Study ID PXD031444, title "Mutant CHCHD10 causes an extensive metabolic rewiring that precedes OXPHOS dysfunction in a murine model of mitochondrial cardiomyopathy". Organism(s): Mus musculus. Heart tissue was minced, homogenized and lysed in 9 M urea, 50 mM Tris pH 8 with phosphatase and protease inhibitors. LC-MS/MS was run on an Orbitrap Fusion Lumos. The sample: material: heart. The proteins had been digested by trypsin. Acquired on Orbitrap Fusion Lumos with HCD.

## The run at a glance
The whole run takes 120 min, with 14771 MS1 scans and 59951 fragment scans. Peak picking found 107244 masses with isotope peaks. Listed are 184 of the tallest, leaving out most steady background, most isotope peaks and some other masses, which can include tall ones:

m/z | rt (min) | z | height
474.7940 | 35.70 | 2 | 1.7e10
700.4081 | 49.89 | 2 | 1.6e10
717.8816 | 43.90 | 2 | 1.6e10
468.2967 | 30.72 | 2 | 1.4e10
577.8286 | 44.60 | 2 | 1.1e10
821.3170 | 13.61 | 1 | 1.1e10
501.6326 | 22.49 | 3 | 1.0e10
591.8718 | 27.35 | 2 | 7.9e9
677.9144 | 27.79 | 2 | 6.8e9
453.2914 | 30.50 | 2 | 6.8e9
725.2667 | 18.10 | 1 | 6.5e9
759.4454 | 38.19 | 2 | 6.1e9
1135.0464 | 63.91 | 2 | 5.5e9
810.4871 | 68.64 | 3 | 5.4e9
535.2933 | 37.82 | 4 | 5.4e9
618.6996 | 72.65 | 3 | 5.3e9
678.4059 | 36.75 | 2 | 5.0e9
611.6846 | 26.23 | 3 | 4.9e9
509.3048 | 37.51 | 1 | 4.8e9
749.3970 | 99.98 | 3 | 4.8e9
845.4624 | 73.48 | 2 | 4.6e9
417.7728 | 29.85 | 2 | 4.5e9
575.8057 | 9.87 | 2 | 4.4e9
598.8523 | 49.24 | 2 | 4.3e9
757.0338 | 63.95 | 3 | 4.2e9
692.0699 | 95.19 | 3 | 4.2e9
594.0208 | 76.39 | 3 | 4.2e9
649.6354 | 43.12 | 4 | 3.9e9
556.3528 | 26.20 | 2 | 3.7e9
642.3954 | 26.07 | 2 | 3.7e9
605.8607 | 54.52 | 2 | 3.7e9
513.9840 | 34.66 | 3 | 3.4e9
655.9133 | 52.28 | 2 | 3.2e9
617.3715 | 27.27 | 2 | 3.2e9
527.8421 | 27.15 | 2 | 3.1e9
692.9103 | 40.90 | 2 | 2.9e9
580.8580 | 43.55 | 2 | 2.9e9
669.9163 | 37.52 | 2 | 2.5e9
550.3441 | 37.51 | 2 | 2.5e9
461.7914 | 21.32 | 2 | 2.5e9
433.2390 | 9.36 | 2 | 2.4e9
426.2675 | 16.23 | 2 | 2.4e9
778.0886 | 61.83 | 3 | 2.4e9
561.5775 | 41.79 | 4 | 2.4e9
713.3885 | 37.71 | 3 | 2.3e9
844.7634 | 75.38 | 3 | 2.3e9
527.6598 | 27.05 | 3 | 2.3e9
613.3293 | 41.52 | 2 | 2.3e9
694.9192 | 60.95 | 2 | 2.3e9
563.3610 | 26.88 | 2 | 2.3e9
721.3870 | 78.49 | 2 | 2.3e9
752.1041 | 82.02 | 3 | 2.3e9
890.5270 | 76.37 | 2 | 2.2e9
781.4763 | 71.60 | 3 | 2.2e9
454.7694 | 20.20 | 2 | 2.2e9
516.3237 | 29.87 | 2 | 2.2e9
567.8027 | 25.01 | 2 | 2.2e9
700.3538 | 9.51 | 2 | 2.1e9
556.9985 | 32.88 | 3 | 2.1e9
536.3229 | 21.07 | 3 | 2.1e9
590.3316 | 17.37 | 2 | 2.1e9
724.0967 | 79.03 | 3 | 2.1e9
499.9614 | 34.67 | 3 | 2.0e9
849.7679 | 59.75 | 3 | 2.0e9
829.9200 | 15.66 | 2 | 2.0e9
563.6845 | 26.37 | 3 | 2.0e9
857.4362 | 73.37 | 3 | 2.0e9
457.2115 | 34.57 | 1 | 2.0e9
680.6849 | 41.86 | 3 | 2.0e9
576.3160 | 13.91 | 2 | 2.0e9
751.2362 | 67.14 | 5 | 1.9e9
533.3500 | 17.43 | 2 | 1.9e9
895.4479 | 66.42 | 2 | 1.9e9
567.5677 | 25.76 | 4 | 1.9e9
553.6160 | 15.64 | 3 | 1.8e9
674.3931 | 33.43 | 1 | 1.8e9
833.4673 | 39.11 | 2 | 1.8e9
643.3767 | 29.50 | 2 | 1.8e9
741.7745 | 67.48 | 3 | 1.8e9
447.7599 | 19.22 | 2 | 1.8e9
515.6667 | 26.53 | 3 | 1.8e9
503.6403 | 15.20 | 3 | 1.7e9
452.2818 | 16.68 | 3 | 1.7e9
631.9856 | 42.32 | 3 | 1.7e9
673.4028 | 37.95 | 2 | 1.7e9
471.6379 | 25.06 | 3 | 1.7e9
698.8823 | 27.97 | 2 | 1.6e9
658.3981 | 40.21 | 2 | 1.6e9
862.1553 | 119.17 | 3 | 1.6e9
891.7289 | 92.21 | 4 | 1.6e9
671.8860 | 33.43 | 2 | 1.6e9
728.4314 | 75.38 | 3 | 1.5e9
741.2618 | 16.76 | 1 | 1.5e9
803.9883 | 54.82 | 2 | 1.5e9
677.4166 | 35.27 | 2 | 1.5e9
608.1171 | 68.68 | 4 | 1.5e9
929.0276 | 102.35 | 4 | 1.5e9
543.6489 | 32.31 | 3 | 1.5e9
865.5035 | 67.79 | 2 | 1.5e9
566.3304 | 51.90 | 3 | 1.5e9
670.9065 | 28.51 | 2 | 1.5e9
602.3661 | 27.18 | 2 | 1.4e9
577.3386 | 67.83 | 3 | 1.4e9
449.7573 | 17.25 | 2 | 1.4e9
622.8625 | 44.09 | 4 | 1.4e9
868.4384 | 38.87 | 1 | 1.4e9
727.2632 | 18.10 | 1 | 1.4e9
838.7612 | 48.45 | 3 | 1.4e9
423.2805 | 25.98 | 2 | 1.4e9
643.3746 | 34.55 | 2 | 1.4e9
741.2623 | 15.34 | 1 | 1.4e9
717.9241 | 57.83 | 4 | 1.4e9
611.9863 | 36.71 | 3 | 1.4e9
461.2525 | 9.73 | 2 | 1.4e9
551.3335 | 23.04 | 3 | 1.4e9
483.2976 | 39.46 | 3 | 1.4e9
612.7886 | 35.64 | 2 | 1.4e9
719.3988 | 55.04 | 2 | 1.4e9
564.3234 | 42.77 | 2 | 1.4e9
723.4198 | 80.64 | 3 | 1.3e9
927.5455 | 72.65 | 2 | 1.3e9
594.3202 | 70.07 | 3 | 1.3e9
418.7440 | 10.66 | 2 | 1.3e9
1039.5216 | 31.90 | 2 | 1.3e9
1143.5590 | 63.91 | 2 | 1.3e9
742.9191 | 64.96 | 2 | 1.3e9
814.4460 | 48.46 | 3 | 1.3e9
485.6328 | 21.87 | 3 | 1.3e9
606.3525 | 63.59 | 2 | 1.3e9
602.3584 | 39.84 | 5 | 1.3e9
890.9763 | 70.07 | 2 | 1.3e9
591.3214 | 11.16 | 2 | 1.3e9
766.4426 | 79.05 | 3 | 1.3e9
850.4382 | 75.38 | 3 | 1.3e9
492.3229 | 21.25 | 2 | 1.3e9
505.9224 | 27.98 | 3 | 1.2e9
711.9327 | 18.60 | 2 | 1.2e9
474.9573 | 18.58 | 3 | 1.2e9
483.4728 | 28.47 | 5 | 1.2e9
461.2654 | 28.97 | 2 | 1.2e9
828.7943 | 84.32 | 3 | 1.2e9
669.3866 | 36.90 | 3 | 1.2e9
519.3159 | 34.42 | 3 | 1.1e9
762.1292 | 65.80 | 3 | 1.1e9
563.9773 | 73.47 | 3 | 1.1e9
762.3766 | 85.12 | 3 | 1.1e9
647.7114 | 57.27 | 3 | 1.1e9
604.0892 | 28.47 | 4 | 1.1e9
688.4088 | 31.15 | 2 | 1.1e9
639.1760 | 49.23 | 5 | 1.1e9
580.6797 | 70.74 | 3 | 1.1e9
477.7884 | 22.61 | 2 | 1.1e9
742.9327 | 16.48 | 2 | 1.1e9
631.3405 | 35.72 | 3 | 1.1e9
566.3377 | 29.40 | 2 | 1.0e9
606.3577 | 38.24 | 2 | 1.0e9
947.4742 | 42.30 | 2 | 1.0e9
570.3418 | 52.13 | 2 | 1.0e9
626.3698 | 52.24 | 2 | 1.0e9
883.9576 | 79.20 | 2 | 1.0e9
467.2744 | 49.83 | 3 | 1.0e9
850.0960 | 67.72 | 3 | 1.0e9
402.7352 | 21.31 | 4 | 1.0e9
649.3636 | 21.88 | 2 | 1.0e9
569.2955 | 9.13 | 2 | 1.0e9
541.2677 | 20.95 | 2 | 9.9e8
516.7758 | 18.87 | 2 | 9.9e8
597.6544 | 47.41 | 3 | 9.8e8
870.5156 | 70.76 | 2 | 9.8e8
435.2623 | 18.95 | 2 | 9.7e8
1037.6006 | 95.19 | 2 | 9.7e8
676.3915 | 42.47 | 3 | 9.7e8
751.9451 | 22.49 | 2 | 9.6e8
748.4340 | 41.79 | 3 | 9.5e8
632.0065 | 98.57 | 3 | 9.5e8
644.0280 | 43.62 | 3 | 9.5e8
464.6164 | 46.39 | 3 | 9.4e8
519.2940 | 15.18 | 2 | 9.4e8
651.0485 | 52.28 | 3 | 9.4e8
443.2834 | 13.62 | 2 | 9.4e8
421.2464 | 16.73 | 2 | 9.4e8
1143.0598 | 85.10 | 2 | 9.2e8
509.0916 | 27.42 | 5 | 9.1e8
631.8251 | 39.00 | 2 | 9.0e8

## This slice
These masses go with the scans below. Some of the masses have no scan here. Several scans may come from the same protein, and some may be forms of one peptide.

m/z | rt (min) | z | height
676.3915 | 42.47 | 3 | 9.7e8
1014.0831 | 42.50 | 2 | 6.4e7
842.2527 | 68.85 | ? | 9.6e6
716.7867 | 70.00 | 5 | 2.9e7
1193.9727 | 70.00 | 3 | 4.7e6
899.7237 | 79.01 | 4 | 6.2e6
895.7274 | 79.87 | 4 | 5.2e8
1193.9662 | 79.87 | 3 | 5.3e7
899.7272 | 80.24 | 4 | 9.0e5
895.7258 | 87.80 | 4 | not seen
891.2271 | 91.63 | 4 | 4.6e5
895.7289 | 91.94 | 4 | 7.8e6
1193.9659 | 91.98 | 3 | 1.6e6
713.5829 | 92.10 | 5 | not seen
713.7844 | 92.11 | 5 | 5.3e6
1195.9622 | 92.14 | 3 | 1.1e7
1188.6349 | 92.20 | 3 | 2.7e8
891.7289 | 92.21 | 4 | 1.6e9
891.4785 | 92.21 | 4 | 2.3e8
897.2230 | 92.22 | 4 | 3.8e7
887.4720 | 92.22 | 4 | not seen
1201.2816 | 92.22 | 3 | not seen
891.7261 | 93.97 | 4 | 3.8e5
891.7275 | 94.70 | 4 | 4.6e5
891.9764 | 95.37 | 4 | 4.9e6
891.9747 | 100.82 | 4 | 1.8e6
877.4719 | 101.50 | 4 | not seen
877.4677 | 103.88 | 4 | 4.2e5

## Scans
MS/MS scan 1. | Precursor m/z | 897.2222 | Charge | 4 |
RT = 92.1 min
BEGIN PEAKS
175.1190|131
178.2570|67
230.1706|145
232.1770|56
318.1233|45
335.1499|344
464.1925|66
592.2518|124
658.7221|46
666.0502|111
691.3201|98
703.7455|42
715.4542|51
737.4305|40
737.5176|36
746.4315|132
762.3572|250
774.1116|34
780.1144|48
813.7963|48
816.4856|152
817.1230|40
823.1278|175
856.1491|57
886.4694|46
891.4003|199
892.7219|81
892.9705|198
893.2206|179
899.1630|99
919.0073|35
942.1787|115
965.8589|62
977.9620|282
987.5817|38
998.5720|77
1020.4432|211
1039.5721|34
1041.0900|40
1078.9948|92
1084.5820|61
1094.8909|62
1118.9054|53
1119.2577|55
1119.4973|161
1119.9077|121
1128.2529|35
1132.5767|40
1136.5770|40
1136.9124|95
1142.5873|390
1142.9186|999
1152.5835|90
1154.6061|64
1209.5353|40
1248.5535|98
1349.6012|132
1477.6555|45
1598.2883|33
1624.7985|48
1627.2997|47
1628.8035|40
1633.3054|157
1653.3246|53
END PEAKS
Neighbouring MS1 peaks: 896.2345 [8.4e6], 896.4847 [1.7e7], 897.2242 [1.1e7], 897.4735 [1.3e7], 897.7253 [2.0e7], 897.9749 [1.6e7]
Proposed sequence: no peptide assigned

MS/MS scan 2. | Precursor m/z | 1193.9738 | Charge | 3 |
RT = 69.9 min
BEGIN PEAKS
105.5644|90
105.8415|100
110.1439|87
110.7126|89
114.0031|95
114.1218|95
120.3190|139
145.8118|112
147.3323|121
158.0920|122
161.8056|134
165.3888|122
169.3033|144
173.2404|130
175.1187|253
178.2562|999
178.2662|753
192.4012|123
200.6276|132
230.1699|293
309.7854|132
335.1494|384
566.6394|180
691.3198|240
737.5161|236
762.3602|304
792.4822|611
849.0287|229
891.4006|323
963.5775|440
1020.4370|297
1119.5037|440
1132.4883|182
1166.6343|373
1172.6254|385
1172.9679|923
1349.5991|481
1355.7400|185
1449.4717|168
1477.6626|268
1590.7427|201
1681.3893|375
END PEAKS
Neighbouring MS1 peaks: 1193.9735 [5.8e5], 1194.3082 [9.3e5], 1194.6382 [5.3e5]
Proposed sequence: [+304.2071]-K[+304.2071]K[+304.2071]M[+15.9949]ESDLTQLQTEVEEAVQEC[+57.0215]R, good
Ions assigned: 175.1187: y1 | 335.1494: y2 | 691.3198: y5 | 762.3602: y6 | 891.4006: y7 | 1020.4370: y8 | 1119.5037: y9 | 1349.5991: y11 | 1477.6626: y12 | 1590.7427: y13 | 737.5161: b1 | 158.0920: y1-NH3 | 1172.6254: precursor-CH4SO(3+) | 1172.9679: precursor-CH4SO(3+) isotope

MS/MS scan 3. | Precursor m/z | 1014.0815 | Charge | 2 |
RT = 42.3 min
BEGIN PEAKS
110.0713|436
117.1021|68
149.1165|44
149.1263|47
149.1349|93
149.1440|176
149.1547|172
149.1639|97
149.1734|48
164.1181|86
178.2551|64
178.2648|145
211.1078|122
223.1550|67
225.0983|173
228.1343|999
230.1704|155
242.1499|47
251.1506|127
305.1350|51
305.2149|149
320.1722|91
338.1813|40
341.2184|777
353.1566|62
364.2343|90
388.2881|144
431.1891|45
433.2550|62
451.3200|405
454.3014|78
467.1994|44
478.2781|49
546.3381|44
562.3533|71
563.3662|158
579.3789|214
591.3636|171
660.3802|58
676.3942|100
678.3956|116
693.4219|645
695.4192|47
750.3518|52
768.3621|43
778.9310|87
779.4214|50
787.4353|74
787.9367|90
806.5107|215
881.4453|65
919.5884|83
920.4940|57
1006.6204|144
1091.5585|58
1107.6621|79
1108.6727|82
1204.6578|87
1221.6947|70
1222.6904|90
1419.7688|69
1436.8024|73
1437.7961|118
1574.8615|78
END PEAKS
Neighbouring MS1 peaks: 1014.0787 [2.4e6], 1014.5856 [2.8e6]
Proposed sequence: VQLLHSQNTSLINQK[+304.2071], firm
Ions assigned: 451.3200: y1 | 579.3789: y2 | 693.4219: y3 | 806.5107: y4 | 919.5884: y5 | 1006.6204: y6 | 1107.6621: y7 | 1436.8024: y10 | 787.4353: y11(2+) | 228.1343: b2 | 341.2184: b3 | 454.3014: b4 | 591.3636: b5 | 678.3956: b6 | 920.4940: b8 | 562.3533: y2-NH3 | 676.3942: y3-NH3 | 1419.7688: y10-NH3 | 211.1078: b2-NH3 | 660.3802: b6-H2O | 563.3662: a5 | 223.1550: int LH-CO | 225.0983: int HS | 242.1499: int QL | 251.1506: int LH | 320.1722: int LHS-H2O | 338.1813: int LHS | 353.1566: int HSQ | 364.2343: int LLH | 431.1891: int SQNT | 467.1994: int HSQN | 110.0713: imm. H | 305.2149: intact tag | 787.9367: y11(2+) isotope | 1108.6727: y7 isotope | 1437.7961: y10 isotope

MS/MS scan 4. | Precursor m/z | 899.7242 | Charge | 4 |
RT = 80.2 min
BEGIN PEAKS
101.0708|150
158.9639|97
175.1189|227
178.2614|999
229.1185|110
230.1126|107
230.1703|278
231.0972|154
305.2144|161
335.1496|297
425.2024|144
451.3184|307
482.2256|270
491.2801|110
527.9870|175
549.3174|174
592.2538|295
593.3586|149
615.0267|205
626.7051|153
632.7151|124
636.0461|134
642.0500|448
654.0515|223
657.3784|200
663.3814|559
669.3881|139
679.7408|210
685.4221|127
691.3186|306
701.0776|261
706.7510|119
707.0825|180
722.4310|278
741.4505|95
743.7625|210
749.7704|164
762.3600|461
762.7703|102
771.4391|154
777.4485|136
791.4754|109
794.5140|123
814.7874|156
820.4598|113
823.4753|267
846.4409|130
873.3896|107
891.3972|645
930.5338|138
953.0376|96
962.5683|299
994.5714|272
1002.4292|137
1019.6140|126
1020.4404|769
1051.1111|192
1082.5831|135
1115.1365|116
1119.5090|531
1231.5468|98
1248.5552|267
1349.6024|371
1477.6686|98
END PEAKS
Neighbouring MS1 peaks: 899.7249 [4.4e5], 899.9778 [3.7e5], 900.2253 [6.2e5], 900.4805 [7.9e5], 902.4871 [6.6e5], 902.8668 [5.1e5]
Against scan 2, this peptide measures about 15.97 Da heavier. The peaks in common include scan 2's y2, y5, y6, y7, y8, y9, y11 and y12.
Proposed sequence: [+304.2071]-K[+304.2071]K[+304.2071]M[+31.9898]ESDLTQLQTEVEEAVQEC[+57.0215]R, fair
Ions assigned: 175.1189: y1 | 335.1496: y2 | 592.2538: y4 | 691.3186: y5 | 762.3600: y6 | 891.3972: y7 | 1020.4404: y8 | 1119.5090: y9 | 1248.5552: y10 | 1349.6024: y11 | 1477.6686: y12 | 626.7051: b8(3+) | 669.3881: b9(3+) | 707.0825: b10(3+) | 749.7704: b11(3+) | 873.3896: y7-H2O | 1002.4292: y8-H2O | 1231.5468: y10-NH3 | 823.4753: b6-H2O(2+) | 930.5338: b8-H2O(2+) | 994.5714: b9-H2O(2+) | 1051.1111: b10-H2O(2+) | 1115.1365: b11-H2O(2+) | 229.1185: int DL | 230.1126: int TQ | 231.0972: int TE | 101.0708: imm. Q | 305.2144: intact tag

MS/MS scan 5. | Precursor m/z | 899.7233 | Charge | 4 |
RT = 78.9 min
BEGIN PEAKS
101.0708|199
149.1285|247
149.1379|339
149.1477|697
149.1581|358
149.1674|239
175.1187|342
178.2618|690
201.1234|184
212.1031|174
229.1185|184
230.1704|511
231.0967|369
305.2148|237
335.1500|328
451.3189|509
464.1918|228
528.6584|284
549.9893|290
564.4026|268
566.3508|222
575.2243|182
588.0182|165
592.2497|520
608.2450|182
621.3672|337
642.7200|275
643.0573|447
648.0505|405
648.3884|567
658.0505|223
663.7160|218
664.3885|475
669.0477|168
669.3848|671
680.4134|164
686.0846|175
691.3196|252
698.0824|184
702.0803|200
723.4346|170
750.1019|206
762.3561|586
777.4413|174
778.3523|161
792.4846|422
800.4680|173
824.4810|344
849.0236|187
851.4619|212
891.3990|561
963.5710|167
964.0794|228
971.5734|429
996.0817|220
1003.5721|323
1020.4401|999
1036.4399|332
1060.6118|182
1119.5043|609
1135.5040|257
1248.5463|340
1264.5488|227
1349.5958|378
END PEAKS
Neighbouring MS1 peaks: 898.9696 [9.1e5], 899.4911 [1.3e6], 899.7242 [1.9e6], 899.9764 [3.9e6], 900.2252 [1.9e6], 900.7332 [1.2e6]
Relative to scan 2, the neutral mass is about 15.96 Da heavier. Shared peaks include that scan's y1, y2, y5, y6, y7, y8, y9 and y11.
Proposed sequence: [+304.2071]-K[+304.2071]K[+304.2071]M[+31.9898]ESDLTQLQTEVEEAVQEC[+57.0215]R, good
Ions assigned: 175.1187: y1 | 335.1500: y2 | 464.1918: y3 | 592.2497: y4 | 691.3196: y5 | 762.3561: y6 | 891.3990: y7 | 1020.4401: y8 | 1119.5043: y9 | 1248.5463: y10 | 1349.5958: y11 | 1003.5721: b9(2+) | 669.3848: b9(3+) | 575.2243: y4-NH3 | 101.0708: imm. Q | 305.2148: intact tag

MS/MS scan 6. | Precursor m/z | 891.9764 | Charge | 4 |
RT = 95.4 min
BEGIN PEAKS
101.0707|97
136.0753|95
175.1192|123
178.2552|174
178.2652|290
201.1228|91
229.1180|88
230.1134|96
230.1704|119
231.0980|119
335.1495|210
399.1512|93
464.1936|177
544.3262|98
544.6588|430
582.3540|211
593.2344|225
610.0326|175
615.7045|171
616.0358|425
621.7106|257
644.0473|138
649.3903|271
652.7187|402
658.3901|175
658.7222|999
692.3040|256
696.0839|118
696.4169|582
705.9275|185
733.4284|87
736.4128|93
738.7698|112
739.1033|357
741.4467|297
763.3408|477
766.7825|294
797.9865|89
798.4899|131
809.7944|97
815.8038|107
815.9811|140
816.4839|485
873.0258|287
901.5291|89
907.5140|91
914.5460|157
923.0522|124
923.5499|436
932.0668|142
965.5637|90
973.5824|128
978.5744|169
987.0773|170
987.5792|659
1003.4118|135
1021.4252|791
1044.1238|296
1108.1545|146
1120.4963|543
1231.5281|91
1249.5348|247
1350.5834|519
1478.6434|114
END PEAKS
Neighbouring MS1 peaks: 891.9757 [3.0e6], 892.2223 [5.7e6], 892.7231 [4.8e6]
Compared with scan 5, the neutral mass is about 30.99 Da lighter. Shared peaks include that scan's y1, y2 and y3.
Proposed sequence: [+304.2071]-K[+304.2071]K[+304.2071]MESDLTQLQTEVEEAVQ[+0.9840]EC[+57.0215]R, firm
Ions assigned: 175.1192: y1 | 335.1495: y2 | 464.1936: y3 | 593.2344: y4 | 692.3040: y5 | 763.3408: y6 | 1021.4252: y8 | 1120.4963: y9 | 1249.5348: y10 | 1350.5834: y11 | 1478.6434: y12 | 816.4839: b6(2+) | 544.6588: b6(3+) | 873.0258: b7(2+) | 582.3540: b7(3+) | 923.5499: b8(2+) | 616.0358: b8(3+) | 987.5792: b9(2+) | 658.7222: b9(3+) | 1044.1238: b10(2+) | 696.4169: b10(3+) | 1108.1545: b11(2+) | 739.1033: b11(3+) | 815.8038: b13(3+) | 1003.4118: y8-H2O | 1231.5281: y10-H2O | 914.5460: b8-H2O(2+) | 978.5744: b9-H2O(2+) | 201.1228: int DL-CO | 229.1180: int DL | 230.1134: int TQ | 231.0980: int TE | 101.0707: imm. Q

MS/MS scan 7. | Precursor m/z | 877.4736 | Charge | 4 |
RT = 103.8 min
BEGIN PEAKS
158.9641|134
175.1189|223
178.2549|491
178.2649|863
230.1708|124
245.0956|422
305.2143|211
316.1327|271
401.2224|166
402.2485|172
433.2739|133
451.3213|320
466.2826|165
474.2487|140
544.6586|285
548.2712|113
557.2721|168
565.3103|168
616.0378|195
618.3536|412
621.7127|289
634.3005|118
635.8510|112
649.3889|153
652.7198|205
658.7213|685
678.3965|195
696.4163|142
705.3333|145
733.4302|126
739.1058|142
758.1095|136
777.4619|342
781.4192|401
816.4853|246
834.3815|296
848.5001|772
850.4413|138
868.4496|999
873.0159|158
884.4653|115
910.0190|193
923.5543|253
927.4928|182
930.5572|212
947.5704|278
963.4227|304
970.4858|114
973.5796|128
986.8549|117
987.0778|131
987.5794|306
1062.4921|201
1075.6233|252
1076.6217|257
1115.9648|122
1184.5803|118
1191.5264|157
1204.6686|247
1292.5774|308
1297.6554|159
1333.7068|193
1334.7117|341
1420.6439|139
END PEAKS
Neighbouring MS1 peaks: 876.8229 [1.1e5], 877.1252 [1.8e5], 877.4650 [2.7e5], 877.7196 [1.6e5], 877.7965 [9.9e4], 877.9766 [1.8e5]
Against scan 6, the neutral mass is about 58.01 Da lighter. The peaks in common include that scan's b7(2+), b8(2+), b8(3+), b9(2+), b9(3+), b10(3+), b11(3+) and y1. Shifted by that mass: that scan's y5 to 634.3005, y6 to 705.3333, y8 to 963.4227, y9 to 1062.4921, y10 to 1191.5264.
Proposed sequence: [+304.2071]-K[+304.2071]K[+304.2071]MESDLTQLQTEVEEAVQECR, firm
Ions assigned: 175.1189: y1 | 634.3005: y5 | 705.3333: y6 | 834.3815: y7 | 963.4227: y8 | 1062.4921: y9 | 1191.5264: y10 | 1292.5774: y11 | 1420.6439: y12 | 816.4853: b6(2+) | 544.6586: b6(3+) | 873.0159: b7(2+) | 923.5543: b8(2+) | 616.0378: b8(3+) | 987.5794: b9(2+) | 658.7213: b9(3+) | 696.4163: b10(3+) | 739.1058: b11(3+) | 305.2143: intact tag

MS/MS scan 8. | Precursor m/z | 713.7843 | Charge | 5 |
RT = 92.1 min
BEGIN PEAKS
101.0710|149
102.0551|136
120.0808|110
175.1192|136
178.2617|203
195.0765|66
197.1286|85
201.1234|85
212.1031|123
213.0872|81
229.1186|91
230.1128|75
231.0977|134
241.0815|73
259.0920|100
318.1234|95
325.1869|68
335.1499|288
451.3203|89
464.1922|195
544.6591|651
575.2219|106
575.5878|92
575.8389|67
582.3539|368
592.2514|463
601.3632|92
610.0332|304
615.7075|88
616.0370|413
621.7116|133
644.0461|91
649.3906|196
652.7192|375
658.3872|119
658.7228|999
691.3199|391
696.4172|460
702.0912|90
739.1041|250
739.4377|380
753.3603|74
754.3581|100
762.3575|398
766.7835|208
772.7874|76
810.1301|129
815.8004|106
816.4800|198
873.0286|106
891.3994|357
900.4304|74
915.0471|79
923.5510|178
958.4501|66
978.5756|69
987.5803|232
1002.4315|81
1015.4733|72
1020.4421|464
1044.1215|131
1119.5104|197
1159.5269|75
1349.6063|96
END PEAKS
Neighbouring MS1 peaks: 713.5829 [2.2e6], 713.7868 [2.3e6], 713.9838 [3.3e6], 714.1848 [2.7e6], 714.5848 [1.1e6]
Proposed sequence: [+304.2071]-K[+304.2071]K[+304.2071]MESDLTQLQTEVEEAVQEC[+57.0215]R at M+1, firm
Ions assigned: 175.1192: y1 | 335.1499: y2 | 464.1922: y3 | 592.2514: y4 | 691.3199: y5 | 762.3575: y6 | 891.3994: y7 | 1020.4421: y8 | 1119.5104: y9 | 1349.6063: y11 | 816.4800: b6(2+) | 544.6591: b6(3+) | 873.0286: b7(2+) | 582.3539: b7(3+) | 923.5510: b8(2+) | 616.0370: b8(3+) | 987.5803: b9(2+) | 658.7228: b9(3+) | 1044.1215: b10(2+) | 696.4172: b10(3+) | 739.1041: b11(3+) | 772.7874: b12(3+) | 815.8004: b13(3+) | 318.1234: y2-NH3 | 575.2219: y4-NH3 | 1002.4315: y8-H2O | 958.4501: y16-NH3(2+) | 1015.4733: y17-H2O(2+) | 978.5756: b9-H2O(2+) | 201.1234: int DL-CO | 212.1031: int TQ-H2O | 213.0872: int TE-H2O | 229.1186: int DL | 230.1128: int TQ | 231.0977: int TE | 241.0815: int EE-H2O | 259.0920: int EE | 101.0710: imm. Q | 102.0551: imm. E | 739.4377: b11(3+) isotope

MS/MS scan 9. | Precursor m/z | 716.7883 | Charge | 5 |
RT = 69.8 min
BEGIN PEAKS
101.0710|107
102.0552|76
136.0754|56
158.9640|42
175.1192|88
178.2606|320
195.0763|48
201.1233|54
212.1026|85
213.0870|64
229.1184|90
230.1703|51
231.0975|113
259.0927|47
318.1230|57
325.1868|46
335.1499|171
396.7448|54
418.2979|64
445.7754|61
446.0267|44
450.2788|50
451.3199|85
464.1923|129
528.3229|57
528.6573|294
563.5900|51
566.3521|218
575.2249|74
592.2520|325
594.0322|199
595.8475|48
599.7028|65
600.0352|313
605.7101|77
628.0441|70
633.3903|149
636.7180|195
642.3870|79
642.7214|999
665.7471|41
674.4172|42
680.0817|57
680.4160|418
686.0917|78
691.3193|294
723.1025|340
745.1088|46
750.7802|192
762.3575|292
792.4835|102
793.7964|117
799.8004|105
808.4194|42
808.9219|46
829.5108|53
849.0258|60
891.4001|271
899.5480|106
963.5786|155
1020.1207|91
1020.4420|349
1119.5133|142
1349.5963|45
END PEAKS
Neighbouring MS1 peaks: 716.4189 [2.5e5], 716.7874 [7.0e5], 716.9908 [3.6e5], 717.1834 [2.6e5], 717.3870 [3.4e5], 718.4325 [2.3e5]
Same neutral mass as scan 2, in a different charge state and at about the same time. The peaks in common include that scan's y1, y2, y5, y6, y7, y8, y9 and y11.
Proposed sequence: [+304.2071]-K[+304.2071]K[+304.2071]M[+15.9949]ESDLTQLQTEVEEAVQEC[+57.0215]R, good
Ions assigned: 175.1192: y1 | 335.1499: y2 | 464.1923: y3 | 592.2520: y4 | 691.3193: y5 | 762.3575: y6 | 891.4001: y7 | 1020.4420: y8 | 1119.5133: y9 | 1349.5963: y11 | 318.1230: y2-NH3 | 575.2249: y4-NH3 | 101.0710: imm. Q | 102.0552: imm. E

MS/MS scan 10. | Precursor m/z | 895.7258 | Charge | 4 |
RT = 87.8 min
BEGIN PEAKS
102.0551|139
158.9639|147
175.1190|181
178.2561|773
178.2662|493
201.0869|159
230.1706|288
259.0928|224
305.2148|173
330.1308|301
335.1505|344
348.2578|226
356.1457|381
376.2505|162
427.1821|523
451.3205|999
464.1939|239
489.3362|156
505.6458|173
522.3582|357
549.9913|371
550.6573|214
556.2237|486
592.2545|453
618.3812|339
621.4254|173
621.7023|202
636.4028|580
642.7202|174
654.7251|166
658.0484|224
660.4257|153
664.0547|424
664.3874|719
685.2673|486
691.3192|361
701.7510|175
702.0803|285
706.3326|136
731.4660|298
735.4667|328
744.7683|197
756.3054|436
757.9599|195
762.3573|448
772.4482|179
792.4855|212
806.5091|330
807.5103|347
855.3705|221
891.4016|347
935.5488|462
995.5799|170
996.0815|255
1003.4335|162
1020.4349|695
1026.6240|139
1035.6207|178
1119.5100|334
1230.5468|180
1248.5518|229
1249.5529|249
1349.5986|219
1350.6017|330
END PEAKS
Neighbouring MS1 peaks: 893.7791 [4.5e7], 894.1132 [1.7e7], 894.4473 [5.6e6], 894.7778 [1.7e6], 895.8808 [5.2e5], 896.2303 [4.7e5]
Same neutral mass as scan 2, at another charge, but 18 min later. Shared peaks include that scan's y1, y2, y5, y6, y7, y8, y9 and y11.
Proposed sequence: [+304.2071]-K[+304.2071]K[+304.2071]M[+15.9949]ESDLTQLQTEVEEAVQEC[+57.0215]R, firm
Ions assigned: 175.1190: y1 | 335.1505: y2 | 464.1939: y3 | 592.2545: y4 | 691.3192: y5 | 762.3573: y6 | 891.4016: y7 | 1020.4349: y8 | 1119.5100: y9 | 1248.5518: y10 | 1349.5986: y11 | 549.9913: b6(3+) | 995.5799: b9(2+) | 664.0547: b9(3+) | 701.7510: b10(3+) | 1230.5468: y10-H2O | 757.9599: b5-H2O(2+) | 330.1308: int EEA | 102.0551: imm. E | 305.2148: intact tag | 664.3874: b9(3+) isotope | 702.0803: b10(3+) isotope | 996.0815: b9(2+) isotope | 1249.5529: y10 isotope | 1350.6017: y11 isotope

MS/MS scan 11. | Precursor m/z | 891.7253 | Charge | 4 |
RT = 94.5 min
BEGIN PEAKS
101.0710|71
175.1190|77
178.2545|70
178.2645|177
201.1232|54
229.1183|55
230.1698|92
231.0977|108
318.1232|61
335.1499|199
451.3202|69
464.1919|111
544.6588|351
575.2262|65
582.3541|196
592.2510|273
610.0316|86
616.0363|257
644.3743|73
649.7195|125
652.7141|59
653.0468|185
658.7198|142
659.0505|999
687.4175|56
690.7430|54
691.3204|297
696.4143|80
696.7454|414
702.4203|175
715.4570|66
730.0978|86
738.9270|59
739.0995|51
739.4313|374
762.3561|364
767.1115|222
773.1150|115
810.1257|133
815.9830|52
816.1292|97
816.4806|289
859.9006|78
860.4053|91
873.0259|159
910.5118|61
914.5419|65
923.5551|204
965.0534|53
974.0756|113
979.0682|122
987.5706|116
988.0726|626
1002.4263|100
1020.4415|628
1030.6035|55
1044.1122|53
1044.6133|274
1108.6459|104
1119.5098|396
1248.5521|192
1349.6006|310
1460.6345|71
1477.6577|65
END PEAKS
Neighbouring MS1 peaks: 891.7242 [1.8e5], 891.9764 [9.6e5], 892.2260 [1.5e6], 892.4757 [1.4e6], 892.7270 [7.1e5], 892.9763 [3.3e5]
Compared with scan 7, the neutral mass is about 57.01 Da heavier. Recurring here: scan 7's b7(2+), b8(2+), b8(3+), b9(2+), b9(3+), b10(3+), b11(3+) and y1. Shifted by that mass: scan 7's y5 to 691.3204, y6 to 762.3561, y8 to 1020.4415, y9 to 1119.5098, y10 to 1248.5521.
Proposed sequence: [+304.2071]-K[+304.2071]K[+304.2071]MESDLTQLQTEVEEAVQEC[+57.0215]R, firm
Ions assigned: 175.1190: y1 | 335.1499: y2 | 464.1919: y3 | 592.2510: y4 | 691.3204: y5 | 762.3561: y6 | 1020.4415: y8 | 1119.5098: y9 | 1248.5521: y10 | 1349.6006: y11 | 1477.6577: y12 | 859.9006: y14(2+) | 715.4570: b4(2+) | 816.4806: b6(2+) | 544.6588: b6(3+) | 873.0259: b7(2+) | 582.3541: b7(3+) | 923.5551: b8(2+) | 616.0363: b8(3+) | 987.5706: b9(2+) | 658.7198: b9(3+) | 1044.1122: b10(2+) | 696.4143: b10(3+) | 739.0995: b11(3+) | 318.1232: y2-NH3 | 575.2262: y4-NH3 | 1002.4263: y8-H2O | 1460.6345: y12-NH3 | 914.5419: b8-H2O(2+) | 979.0682: b9-NH3(2+) | 201.1232: int DL-CO | 229.1183: int DL | 231.0977: int TE | 101.0710: imm. Q | 860.4053: y14(2+) isotope

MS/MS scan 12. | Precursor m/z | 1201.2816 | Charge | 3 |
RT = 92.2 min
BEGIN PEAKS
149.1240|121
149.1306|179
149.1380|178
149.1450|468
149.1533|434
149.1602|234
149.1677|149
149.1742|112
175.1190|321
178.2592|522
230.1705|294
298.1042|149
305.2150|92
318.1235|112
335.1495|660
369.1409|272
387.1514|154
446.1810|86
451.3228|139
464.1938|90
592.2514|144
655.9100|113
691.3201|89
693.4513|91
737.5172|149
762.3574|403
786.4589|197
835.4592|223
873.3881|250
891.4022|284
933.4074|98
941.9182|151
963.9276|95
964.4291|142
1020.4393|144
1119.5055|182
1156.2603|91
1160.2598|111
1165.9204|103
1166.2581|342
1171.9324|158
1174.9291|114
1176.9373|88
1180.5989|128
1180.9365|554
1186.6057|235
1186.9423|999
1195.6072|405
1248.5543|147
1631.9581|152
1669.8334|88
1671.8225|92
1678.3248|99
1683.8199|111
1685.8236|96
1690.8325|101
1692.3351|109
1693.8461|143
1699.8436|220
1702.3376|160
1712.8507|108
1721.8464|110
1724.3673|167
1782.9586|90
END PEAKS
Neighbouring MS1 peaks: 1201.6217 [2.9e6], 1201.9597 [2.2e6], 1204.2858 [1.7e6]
Against scan 11, the neutral mass is about 37.95 Da heavier. Shared peaks include that scan's y2, y3, y4, y5, y6, y8, y9 and y10. Moved by the same mass, divided by the ion's charge: scan 11's b6(2+) to 835.4592.
Proposed sequence: [+304.2071]-K[+304.2071]K[+304.2071]MESDLTQLQTEVEEAVQEC[+57.0215]R with a calcium ion in place of two protons (+37.947 Da); the site is not settled, good
Ions assigned: 175.1190: y1 | 335.1495: y2 | 464.1938: y3 | 592.2514: y4 | 691.3201: y5 | 762.3574: y6 | 891.4022: y7 | 1020.4393: y8 | 1119.5055: y9 | 1248.5543: y10 | 737.5172: b1 | 835.4592: b6(2+) | 318.1235: y2-NH3 | 446.1810: y3-H2O | 873.3881: y7-H2O | 1195.6072: precursor-NH3(3+) | 305.2150: intact tag

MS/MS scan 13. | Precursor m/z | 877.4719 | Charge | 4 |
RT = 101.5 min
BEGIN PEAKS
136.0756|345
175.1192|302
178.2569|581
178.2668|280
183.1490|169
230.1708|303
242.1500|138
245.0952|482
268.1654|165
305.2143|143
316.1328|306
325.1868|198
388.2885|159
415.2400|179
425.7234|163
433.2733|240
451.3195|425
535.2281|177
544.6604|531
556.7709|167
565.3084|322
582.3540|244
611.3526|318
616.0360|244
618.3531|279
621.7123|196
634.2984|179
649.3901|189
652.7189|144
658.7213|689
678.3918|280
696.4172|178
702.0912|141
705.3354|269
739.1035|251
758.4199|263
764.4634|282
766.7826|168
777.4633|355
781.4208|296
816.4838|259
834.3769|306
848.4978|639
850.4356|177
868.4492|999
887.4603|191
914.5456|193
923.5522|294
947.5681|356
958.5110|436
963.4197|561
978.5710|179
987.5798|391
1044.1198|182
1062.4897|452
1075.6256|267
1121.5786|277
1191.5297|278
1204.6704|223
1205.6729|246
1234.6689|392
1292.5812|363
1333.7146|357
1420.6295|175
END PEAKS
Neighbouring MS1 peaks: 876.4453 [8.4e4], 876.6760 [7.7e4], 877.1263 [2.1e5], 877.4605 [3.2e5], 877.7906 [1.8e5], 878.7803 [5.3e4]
The same precursor as scan 7, but 2 min earlier. The peaks in common include scan 7's y5, y6, y7, y8, y9, y10, y11 and y12.
Proposed sequence: [+304.2071]-K[+304.2071]K[+304.2071]MESDLTQLQTEVEEAVQECR, firm
Ions assigned: 175.1192: y1 | 535.2281: y4 | 634.2984: y5 | 705.3354: y6 | 834.3769: y7 | 963.4197: y8 | 1062.4897: y9 | 1191.5297: y10 | 1292.5812: y11 | 1420.6295: y12 | 816.4838: b6(2+) | 544.6604: b6(3+) | 582.3540: b7(3+) | 923.5522: b8(2+) | 616.0360: b8(3+) | 987.5798: b9(2+) | 658.7213: b9(3+) | 1044.1198: b10(2+) | 696.4172: b10(3+) | 739.1035: b11(3+) | 914.5456: b8-H2O(2+) | 978.5710: b9-H2O(2+) | 305.2143: intact tag

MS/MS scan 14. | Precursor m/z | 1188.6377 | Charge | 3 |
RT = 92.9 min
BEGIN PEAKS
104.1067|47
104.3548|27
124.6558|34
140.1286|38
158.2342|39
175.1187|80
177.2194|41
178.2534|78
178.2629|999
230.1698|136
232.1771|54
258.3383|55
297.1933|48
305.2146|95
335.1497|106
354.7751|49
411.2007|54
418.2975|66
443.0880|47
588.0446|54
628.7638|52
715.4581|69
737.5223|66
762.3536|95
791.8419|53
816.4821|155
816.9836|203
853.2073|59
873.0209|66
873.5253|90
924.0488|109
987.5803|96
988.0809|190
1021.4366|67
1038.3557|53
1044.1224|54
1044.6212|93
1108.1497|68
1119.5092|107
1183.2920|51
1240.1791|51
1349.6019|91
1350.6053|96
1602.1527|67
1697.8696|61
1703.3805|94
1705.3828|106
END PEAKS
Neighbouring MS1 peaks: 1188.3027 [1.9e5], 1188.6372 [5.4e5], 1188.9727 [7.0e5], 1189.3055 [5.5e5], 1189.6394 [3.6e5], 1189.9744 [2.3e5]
The same neutral mass as scan 11, at another charge, but 2 min earlier. Shared peaks include that scan's b7(2+), b9(2+), b10(2+), y1, y2, y6, y9 and y11.
Proposed sequence: [+304.2071]-K[+304.2071]K[+304.2071]MESDLTQLQTEVEEAVQEC[+57.0215]R, firm
Ions assigned: 175.1187: y1 | 335.1497: y2 | 762.3536: y6 | 1119.5092: y9 | 1349.6019: y11 | 737.5223: b1 | 715.4581: b4(2+) | 816.4821: b6(2+) | 873.0209: b7(2+) | 987.5803: b9(2+) | 1044.1224: b10(2+) | 1108.1497: b11(2+) | 305.2146: intact tag | 816.9836: b6(2+) isotope | 873.5253: b7(2+) isotope | 988.0809: b9(2+) isotope | 1044.6212: b10(2+) isotope | 1350.6053: y11 isotope

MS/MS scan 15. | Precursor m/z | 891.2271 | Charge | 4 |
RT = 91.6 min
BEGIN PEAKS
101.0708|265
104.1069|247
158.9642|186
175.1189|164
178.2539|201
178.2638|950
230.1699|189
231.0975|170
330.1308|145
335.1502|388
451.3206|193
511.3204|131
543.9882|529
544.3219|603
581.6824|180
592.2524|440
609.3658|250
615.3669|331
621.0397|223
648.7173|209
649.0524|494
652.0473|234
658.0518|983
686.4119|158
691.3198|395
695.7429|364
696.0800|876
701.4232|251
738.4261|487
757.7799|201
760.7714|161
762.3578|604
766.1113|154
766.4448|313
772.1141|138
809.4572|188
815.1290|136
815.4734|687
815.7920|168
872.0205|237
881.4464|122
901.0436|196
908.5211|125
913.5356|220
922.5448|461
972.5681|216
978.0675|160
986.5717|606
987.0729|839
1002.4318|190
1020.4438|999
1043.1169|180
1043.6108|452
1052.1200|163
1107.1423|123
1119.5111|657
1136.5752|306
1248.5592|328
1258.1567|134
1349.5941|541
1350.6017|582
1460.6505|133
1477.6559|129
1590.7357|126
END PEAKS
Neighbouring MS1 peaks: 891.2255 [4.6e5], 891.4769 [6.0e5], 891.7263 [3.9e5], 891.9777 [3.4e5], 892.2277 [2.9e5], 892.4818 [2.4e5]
Proposed sequence: [+304.2071]-K[+304.2071]K[+304.2071]M[+15.9949]ESD[-18.0106]LTQLQTEVEEAVQEC[+57.0215]R, tentative / [+304.2071]-K[+304.2071]K[+304.2071]M[+15.9949]E[-18.0106]SDLTQLQTEVEEAVQEC[+57.0215]R, speculative / [+304.2071]-K[+304.2071]K[+304.2071]M[+15.9949]ES[-18.0106]DLTQLQTEVEEAVQEC[+57.0215]R, speculative
Localization is not certain.
Ions assigned for the first candidate: 175.1189: y1 | 335.1502: y2 | 592.2524: y4 | 691.3198: y5 | 762.3578: y6 | 1020.4438: y8 | 1119.5111: y9 | 1248.5592: y10 | 1349.5941: y11 | 1477.6559: y12 | 1590.7357: y13 | 815.4734: b6(2+) | 543.9882: b6(3+) | 872.0205: b7(2+) | 581.6824: b7(3+) | 922.5448: b8(2+) | 615.3669: b8(3+) | 986.5717: b9(2+) | 658.0518: b9(3+) | 1043.1169: b10(2+) | 695.7429: b10(3+) | 1107.1423: b11(2+) | 738.4261: b11(3+) | 772.1141: b12(3+) | 815.1290: b13(3+) | 1002.4318: y8-H2O | 913.5356: b8-H2O(2+) | 978.0675: b9-NH3(2+) | 231.0975: int TE | 330.1308: int EEA | 101.0708: imm. Q | 544.3219: b6(3+) isotope | 696.0800: b10(3+) isotope | 987.0729: b9(2+) isotope | 1350.6017: y11 isotope

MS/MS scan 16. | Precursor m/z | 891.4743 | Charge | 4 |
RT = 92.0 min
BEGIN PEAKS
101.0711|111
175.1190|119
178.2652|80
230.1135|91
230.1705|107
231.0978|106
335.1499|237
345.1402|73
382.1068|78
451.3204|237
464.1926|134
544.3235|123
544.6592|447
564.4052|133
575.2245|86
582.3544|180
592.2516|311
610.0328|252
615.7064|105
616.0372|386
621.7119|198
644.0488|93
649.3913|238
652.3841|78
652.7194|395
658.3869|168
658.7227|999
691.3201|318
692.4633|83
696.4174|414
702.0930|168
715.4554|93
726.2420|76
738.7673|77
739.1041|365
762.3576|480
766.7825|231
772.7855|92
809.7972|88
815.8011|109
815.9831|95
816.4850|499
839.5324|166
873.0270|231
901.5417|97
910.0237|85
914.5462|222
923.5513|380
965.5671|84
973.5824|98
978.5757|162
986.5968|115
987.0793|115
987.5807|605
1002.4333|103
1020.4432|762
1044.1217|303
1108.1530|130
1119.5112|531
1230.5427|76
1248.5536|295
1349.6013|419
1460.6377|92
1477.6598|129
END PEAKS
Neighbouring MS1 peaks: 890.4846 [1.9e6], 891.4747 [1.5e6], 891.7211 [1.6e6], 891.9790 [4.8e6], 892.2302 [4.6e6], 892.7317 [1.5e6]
Proposed sequence: unidentified

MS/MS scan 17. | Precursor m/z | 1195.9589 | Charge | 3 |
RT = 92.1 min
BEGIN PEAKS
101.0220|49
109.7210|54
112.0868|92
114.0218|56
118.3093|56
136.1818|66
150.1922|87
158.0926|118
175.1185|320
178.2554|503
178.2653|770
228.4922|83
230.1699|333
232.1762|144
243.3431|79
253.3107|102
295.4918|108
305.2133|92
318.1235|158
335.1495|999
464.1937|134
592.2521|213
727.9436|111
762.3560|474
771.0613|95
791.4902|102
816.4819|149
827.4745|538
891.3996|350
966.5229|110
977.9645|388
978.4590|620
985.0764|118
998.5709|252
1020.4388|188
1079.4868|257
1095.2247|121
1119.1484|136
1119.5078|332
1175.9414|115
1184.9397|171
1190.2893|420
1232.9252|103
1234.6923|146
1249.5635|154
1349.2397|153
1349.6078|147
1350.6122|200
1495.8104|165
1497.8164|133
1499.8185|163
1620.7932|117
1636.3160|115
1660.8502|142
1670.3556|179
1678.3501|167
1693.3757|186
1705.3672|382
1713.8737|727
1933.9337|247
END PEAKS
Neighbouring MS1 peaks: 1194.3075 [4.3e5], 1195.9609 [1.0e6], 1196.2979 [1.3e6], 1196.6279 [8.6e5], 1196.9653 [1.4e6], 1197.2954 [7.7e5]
Compared with scan 14, this peptide measures about 21.96 Da heavier. Shared peaks include that scan's y1, y2, y6, y9 and y11. Shifted by that mass, divided by the ion's charge: that scan's b6(2+) to 827.4745, b9(2+) to 998.5709, b11(2+) to 1119.1484.
Proposed sequence: [+304.2071]-K[+304.2071]K[+304.2071]MESDLTQLQTEVEEAVQEC[+57.0215]R + a sodium ion in place of a proton (+21.982 Da) (site open), good
Ions assigned: 175.1185: y1 | 335.1495: y2 | 464.1937: y3 | 592.2521: y4 | 762.3560: y6 | 891.3996: y7 | 1020.4388: y8 | 1119.5078: y9 | 1349.6078: y11 | 827.4745: b6(2+) | 998.5709: b9(2+) | 1119.1484: b11(2+) | 1497.8164: b18(2+) | 158.0926: y1-NH3 | 318.1235: y2-NH3 | 1190.2893: precursor-NH3(3+) | 112.0868: imm. R-NH3 | 305.2133: intact tag | 1350.6122: y11 isotope

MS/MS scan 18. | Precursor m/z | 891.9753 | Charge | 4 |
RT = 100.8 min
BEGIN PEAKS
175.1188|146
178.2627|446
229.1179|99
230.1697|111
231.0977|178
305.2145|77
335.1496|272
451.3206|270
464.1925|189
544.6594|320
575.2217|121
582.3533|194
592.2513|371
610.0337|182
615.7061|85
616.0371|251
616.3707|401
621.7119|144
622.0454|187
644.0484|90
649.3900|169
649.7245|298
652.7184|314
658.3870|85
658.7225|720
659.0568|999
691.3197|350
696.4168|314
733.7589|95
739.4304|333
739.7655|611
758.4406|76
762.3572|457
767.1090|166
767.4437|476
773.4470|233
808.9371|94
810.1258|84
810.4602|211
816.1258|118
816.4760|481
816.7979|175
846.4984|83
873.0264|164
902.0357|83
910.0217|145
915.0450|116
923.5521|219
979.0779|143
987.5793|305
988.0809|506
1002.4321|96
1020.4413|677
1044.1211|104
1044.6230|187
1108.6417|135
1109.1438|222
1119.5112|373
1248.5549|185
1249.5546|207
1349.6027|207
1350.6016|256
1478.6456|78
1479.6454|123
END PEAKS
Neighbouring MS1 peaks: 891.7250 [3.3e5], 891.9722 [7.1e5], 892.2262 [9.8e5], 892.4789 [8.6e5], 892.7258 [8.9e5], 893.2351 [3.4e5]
Same precursor as scan 6, but 5 min later. A modification may sit on another residue here, which would move the fragments between the two sites. Recurring here: scan 6's b9(2+), b9(3+), b10(2+), b10(3+), y1, y2, y3 and y12.
Proposed sequence: [+304.2071]-K[+304.2071]K[+304.2071]MESDLTQLQ[+0.9840]TEVEEAVQEC[+57.0215]R, good
Ions assigned: 175.1188: y1 | 335.1496: y2 | 464.1925: y3 | 592.2513: y4 | 691.3197: y5 | 762.3572: y6 | 1020.4413: y8 | 1119.5112: y9 | 1248.5549: y10 | 1349.6027: y11 | 1478.6456: y12 | 544.6594: b6(3+) | 873.0264: b7(2+) | 582.3533: b7(3+) | 923.5521: b8(2+) | 616.0371: b8(3+) | 987.5793: b9(2+) | 658.7225: b9(3+) | 1044.1211: b10(2+) | 696.4168: b10(3+) | 1108.6417: b11(2+) | 739.4304: b11(3+) | 816.1258: b13(3+) | 575.2217: y4-NH3 | 1002.4321: y8-H2O | 915.0450: b8-NH3(2+) | 229.1179: int DL | 231.0977: int Q[+0.9840]T | 305.2145: intact tag | 616.3707: b8(3+) isotope | 659.0568: b9(3+) isotope | 739.7655: b11(3+) isotope | 988.0809: b9(2+) isotope | 1044.6230: b10(2+) isotope | 1109.1438: b11(2+) isotope | 1249.5546: y10 isotope | 1350.6016: y11 isotope | 1479.6454: y12 isotope

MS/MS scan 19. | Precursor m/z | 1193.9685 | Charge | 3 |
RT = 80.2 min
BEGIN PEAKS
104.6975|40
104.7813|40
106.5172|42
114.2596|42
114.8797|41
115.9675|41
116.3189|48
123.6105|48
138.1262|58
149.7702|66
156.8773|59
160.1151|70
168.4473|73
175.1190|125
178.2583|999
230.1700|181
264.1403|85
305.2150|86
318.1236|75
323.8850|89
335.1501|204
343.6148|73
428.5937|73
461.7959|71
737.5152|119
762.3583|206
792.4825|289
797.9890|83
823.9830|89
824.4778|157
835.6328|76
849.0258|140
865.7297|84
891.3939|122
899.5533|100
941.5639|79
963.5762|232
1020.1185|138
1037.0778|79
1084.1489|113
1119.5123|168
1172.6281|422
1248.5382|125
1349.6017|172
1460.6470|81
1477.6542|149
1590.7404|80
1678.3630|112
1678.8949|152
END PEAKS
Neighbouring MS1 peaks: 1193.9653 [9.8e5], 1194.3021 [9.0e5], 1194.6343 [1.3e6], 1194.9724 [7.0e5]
The same neutral mass as scan 10, in a different charge state, but 8 min earlier. Shared peaks include scan 10's y1, y2, y6, y7, y9, y10 and y11.
Proposed sequence: [+304.2071]-K[+304.2071]K[+304.2071]M[+15.9949]ESDLTQLQTEVEEAVQEC[+57.0215]R, firm
Ions assigned: 175.1190: y1 | 335.1501: y2 | 762.3583: y6 | 891.3939: y7 | 1119.5123: y9 | 1248.5382: y10 | 1349.6017: y11 | 1477.6542: y12 | 1590.7404: y13 | 737.5152: b1 | 824.4778: b6(2+) | 318.1236: y2-NH3 | 1460.6470: y12-NH3 | 1172.6281: precursor-CH4SO(3+) | 305.2150: intact tag

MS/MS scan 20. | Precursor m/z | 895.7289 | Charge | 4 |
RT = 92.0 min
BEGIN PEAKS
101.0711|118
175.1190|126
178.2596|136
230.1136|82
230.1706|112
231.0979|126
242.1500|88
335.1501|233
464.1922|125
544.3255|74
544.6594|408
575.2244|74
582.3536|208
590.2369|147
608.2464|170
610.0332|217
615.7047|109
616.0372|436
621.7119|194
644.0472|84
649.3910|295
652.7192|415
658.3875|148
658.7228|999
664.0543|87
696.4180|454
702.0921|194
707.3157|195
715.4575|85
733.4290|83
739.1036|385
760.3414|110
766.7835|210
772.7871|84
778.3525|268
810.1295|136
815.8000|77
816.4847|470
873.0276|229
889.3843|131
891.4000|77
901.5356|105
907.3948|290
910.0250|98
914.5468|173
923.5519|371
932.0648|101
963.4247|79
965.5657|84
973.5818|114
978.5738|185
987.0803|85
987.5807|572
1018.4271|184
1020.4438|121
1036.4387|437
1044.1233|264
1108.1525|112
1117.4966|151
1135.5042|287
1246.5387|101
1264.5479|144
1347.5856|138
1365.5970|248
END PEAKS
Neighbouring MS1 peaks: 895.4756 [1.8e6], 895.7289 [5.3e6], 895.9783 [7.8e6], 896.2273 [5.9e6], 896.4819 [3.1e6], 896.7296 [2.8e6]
Same neutral mass as scan 19, in a different charge state, but 12 min later. Recurring here: scan 19's y1, y2 and y7.
Proposed sequence: [+304.2071]-K[+304.2071]K[+304.2071]M[+15.9949]ESDLTQLQTEVEEAVQEC[+57.0215]R, good
Ions assigned: 175.1190: y1 | 335.1501: y2 | 464.1922: y3 | 891.4000: y7 | 1020.4438: y8 | 664.0543: b9(3+) | 575.2244: y4-NH3 | 101.0711: imm. Q

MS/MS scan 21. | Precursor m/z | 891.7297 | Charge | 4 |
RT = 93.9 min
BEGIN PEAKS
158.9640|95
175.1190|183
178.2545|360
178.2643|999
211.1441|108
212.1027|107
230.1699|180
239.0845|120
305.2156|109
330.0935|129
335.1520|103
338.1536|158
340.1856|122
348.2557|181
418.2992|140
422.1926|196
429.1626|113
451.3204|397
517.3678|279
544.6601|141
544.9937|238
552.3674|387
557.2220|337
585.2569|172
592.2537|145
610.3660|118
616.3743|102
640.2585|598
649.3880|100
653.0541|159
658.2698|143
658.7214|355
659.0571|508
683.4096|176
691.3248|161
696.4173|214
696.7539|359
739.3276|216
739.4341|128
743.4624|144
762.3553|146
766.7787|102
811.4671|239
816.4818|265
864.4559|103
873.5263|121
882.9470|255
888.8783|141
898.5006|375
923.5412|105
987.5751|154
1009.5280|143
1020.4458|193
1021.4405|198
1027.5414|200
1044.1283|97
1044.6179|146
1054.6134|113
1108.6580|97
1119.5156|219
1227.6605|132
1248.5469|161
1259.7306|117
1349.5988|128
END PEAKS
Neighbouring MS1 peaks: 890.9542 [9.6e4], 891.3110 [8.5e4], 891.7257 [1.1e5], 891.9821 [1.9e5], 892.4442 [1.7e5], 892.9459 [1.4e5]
The same neutral mass as scan 14, at another charge. Shared peaks include scan 14's b6(2+), b9(2+), b10(2+), y1, y2, y6, y9 and y11.
Proposed sequence: [+304.2071]-K[+304.2071]K[+304.2071]MESDLTQLQTEVEEAVQEC[+57.0215]R, firm
Ions assigned: 175.1190: y1 | 335.1520: y2 | 592.2537: y4 | 691.3248: y5 | 762.3553: y6 | 1020.4458: y8 | 1119.5156: y9 | 1248.5469: y10 | 1349.5988: y11 | 739.3276: y12(2+) | 816.4818: b6(2+) | 544.6601: b6(3+) | 923.5412: b8(2+) | 987.5751: b9(2+) | 658.7214: b9(3+) | 1044.1283: b10(2+) | 696.4173: b10(3+) | 305.2156: intact tag | 544.9937: b6(3+) isotope | 659.0571: b9(3+) isotope | 696.7539: b10(3+) isotope | 1021.4405: y8 isotope

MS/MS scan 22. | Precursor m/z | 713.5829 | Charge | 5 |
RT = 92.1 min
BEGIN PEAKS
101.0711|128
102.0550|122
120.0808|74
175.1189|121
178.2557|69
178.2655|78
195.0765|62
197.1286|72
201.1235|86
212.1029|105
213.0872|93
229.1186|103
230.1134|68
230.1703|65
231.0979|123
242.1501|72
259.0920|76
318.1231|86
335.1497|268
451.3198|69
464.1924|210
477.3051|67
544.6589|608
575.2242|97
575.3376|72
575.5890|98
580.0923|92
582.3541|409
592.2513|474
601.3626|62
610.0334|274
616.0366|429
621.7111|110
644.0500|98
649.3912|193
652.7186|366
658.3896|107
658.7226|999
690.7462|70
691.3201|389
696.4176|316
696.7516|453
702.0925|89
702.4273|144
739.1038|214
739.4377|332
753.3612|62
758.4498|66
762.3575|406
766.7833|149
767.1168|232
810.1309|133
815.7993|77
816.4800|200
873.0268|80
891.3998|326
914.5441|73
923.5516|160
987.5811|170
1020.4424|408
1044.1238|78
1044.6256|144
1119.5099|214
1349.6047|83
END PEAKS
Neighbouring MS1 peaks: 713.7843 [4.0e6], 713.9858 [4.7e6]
Same neutral mass as scan 11, in a different charge state, but 2 min earlier. Shared peaks include that scan's y2, y3, y4, y5, y6, y8, y9 and y11.
Proposed sequence: [+304.2071]-K[+304.2071]K[+304.2071]MESDLTQLQTEVEEAVQEC[+57.0215]R, firm
Ions assigned: 175.1189: y1 | 335.1497: y2 | 464.1924: y3 | 592.2513: y4 | 691.3201: y5 | 762.3575: y6 | 891.3998: y7 | 1020.4424: y8 | 1119.5099: y9 | 1349.6047: y11 | 477.3051: b4(3+) | 816.4800: b6(2+) | 544.6589: b6(3+) | 873.0268: b7(2+) | 582.3541: b7(3+) | 923.5516: b8(2+) | 616.0366: b8(3+) | 987.5811: b9(2+) | 658.7226: b9(3+) | 1044.1238: b10(2+) | 696.4176: b10(3+) | 739.1038: b11(3+) | 815.7993: b13(3+) | 318.1231: y2-NH3 | 575.2242: y4-NH3 | 914.5441: b8-H2O(2+) | 201.1235: int DL-CO | 212.1029: int TQ-H2O | 213.0872: int TE-H2O | 229.1186: int DL | 230.1134: int TQ | 231.0979: int TE | 242.1501: int QL | 259.0920: int EE | 101.0711: imm. Q | 102.0550: imm. E | 696.7516: b10(3+) isotope | 739.4377: b11(3+) isotope | 1044.6256: b10(2+) isotope

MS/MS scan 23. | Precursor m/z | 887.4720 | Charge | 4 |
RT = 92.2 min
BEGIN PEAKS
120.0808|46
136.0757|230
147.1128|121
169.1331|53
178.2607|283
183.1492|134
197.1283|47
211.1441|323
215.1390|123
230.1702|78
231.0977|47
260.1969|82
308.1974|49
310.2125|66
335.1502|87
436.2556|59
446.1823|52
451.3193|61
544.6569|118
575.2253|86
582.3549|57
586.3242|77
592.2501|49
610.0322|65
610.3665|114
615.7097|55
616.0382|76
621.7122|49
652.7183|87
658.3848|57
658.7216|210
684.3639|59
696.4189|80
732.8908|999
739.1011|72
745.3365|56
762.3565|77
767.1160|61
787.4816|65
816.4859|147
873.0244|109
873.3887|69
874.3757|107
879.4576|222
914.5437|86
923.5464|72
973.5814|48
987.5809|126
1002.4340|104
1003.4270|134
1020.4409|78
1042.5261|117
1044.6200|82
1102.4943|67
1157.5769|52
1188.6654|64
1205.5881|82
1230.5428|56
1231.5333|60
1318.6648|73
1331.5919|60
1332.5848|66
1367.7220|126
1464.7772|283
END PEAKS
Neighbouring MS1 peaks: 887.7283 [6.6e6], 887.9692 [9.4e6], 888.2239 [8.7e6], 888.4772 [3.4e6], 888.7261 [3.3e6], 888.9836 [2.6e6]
Proposed sequence: no confident match

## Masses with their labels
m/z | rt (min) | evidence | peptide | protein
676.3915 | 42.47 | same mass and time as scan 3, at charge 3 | VQLLHSQNTSLINQK[+304.2071] | Myh6 (or a close relative)
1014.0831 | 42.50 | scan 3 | VQLLHSQNTSLINQK[+304.2071] | Myh6 (or a close relative)
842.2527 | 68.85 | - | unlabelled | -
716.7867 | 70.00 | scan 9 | [+304.2071]-K[+304.2071]K[+304.2071]M[+15.9949]ESDLTQLQTEVEEAVQEC[+57.0215]R | Myh6
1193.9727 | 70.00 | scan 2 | [+304.2071]-K[+304.2071]K[+304.2071]M[+15.9949]ESDLTQLQTEVEEAVQEC[+57.0215]R | Myh6
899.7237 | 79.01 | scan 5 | [+304.2071]-K[+304.2071]K[+304.2071]M[+31.9898]ESDLTQLQTEVEEAVQEC[+57.0215]R | Myh6
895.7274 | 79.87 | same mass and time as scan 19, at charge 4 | [+304.2071]-K[+304.2071]K[+304.2071]M[+15.9949]ESDLTQLQTEVEEAVQEC[+57.0215]R | Myh6
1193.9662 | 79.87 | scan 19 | [+304.2071]-K[+304.2071]K[+304.2071]M[+15.9949]ESDLTQLQTEVEEAVQEC[+57.0215]R | Myh6
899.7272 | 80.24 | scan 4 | [+304.2071]-K[+304.2071]K[+304.2071]M[+31.9898]ESDLTQLQTEVEEAVQEC[+57.0215]R (uncertain) | Myh6, if the peptide is right
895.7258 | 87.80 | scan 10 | [+304.2071]-K[+304.2071]K[+304.2071]M[+15.9949]ESDLTQLQTEVEEAVQEC[+57.0215]R | Myh6
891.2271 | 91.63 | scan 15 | [+304.2071]-K[+304.2071]K[+304.2071]M[+15.9949]ESD[-18.0106]LTQLQTEVEEAVQEC[+57.0215]R (site uncertain) | Myh6
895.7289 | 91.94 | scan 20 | [+304.2071]-K[+304.2071]K[+304.2071]M[+15.9949]ESDLTQLQTEVEEAVQEC[+57.0215]R | Myh6
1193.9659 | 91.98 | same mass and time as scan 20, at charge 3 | [+304.2071]-K[+304.2071]K[+304.2071]M[+15.9949]ESDLTQLQTEVEEAVQEC[+57.0215]R | Myh6
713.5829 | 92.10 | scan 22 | [+304.2071]-K[+304.2071]K[+304.2071]MESDLTQLQTEVEEAVQEC[+57.0215]R | Myh6
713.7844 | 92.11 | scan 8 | [+304.2071]-K[+304.2071]K[+304.2071]MESDLTQLQTEVEEAVQEC[+57.0215]R at M+1 | Myh6
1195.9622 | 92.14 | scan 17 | [+304.2071]-K[+304.2071]K[+304.2071]MESDLTQLQTEVEEAVQEC[+57.0215]R and a sodium ion in place of a proton (+21.982 Da), position not fixed by the fragments | Myh6
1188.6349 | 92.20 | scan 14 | [+304.2071]-K[+304.2071]K[+304.2071]MESDLTQLQTEVEEAVQEC[+57.0215]R | Myh6
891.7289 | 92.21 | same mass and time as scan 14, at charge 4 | [+304.2071]-K[+304.2071]K[+304.2071]MESDLTQLQTEVEEAVQEC[+57.0215]R | Myh6
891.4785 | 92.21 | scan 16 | unlabelled | -
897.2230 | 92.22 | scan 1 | unlabelled | -
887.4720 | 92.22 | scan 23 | unlabelled | -
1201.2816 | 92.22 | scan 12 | [+304.2071]-K[+304.2071]K[+304.2071]MESDLTQLQTEVEEAVQEC[+57.0215]R and a calcium ion in place of two protons (+37.947 Da), position not fixed by the fragments | Myh6
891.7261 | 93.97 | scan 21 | [+304.2071]-K[+304.2071]K[+304.2071]MESDLTQLQTEVEEAVQEC[+57.0215]R | Myh6
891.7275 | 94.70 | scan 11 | [+304.2071]-K[+304.2071]K[+304.2071]MESDLTQLQTEVEEAVQEC[+57.0215]R | Myh6
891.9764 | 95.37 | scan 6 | [+304.2071]-K[+304.2071]K[+304.2071]MESDLTQLQTEVEEAVQ[+0.9840]EC[+57.0215]R | Myh6
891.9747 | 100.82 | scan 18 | [+304.2071]-K[+304.2071]K[+304.2071]MESDLTQLQ[+0.9840]TEVEEAVQEC[+57.0215]R | Myh6
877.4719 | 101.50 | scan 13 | [+304.2071]-K[+304.2071]K[+304.2071]MESDLTQLQTEVEEAVQECR | Myh6
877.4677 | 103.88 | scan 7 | [+304.2071]-K[+304.2071]K[+304.2071]MESDLTQLQTEVEEAVQECR | Myh6

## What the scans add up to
- Scans 2, 3, 5, 6, 7, 8, 9, 10, 11, 12, 13, 14, 15, 17, 18, 19, 20, 21 and 22: 2 peptides of Myosin-6 (Myh6, Q02566). These scans cover residues 1715-1751 of its 1938 residues. 1 of the peptides could also come from a close relative. Scan 4 may belong here too.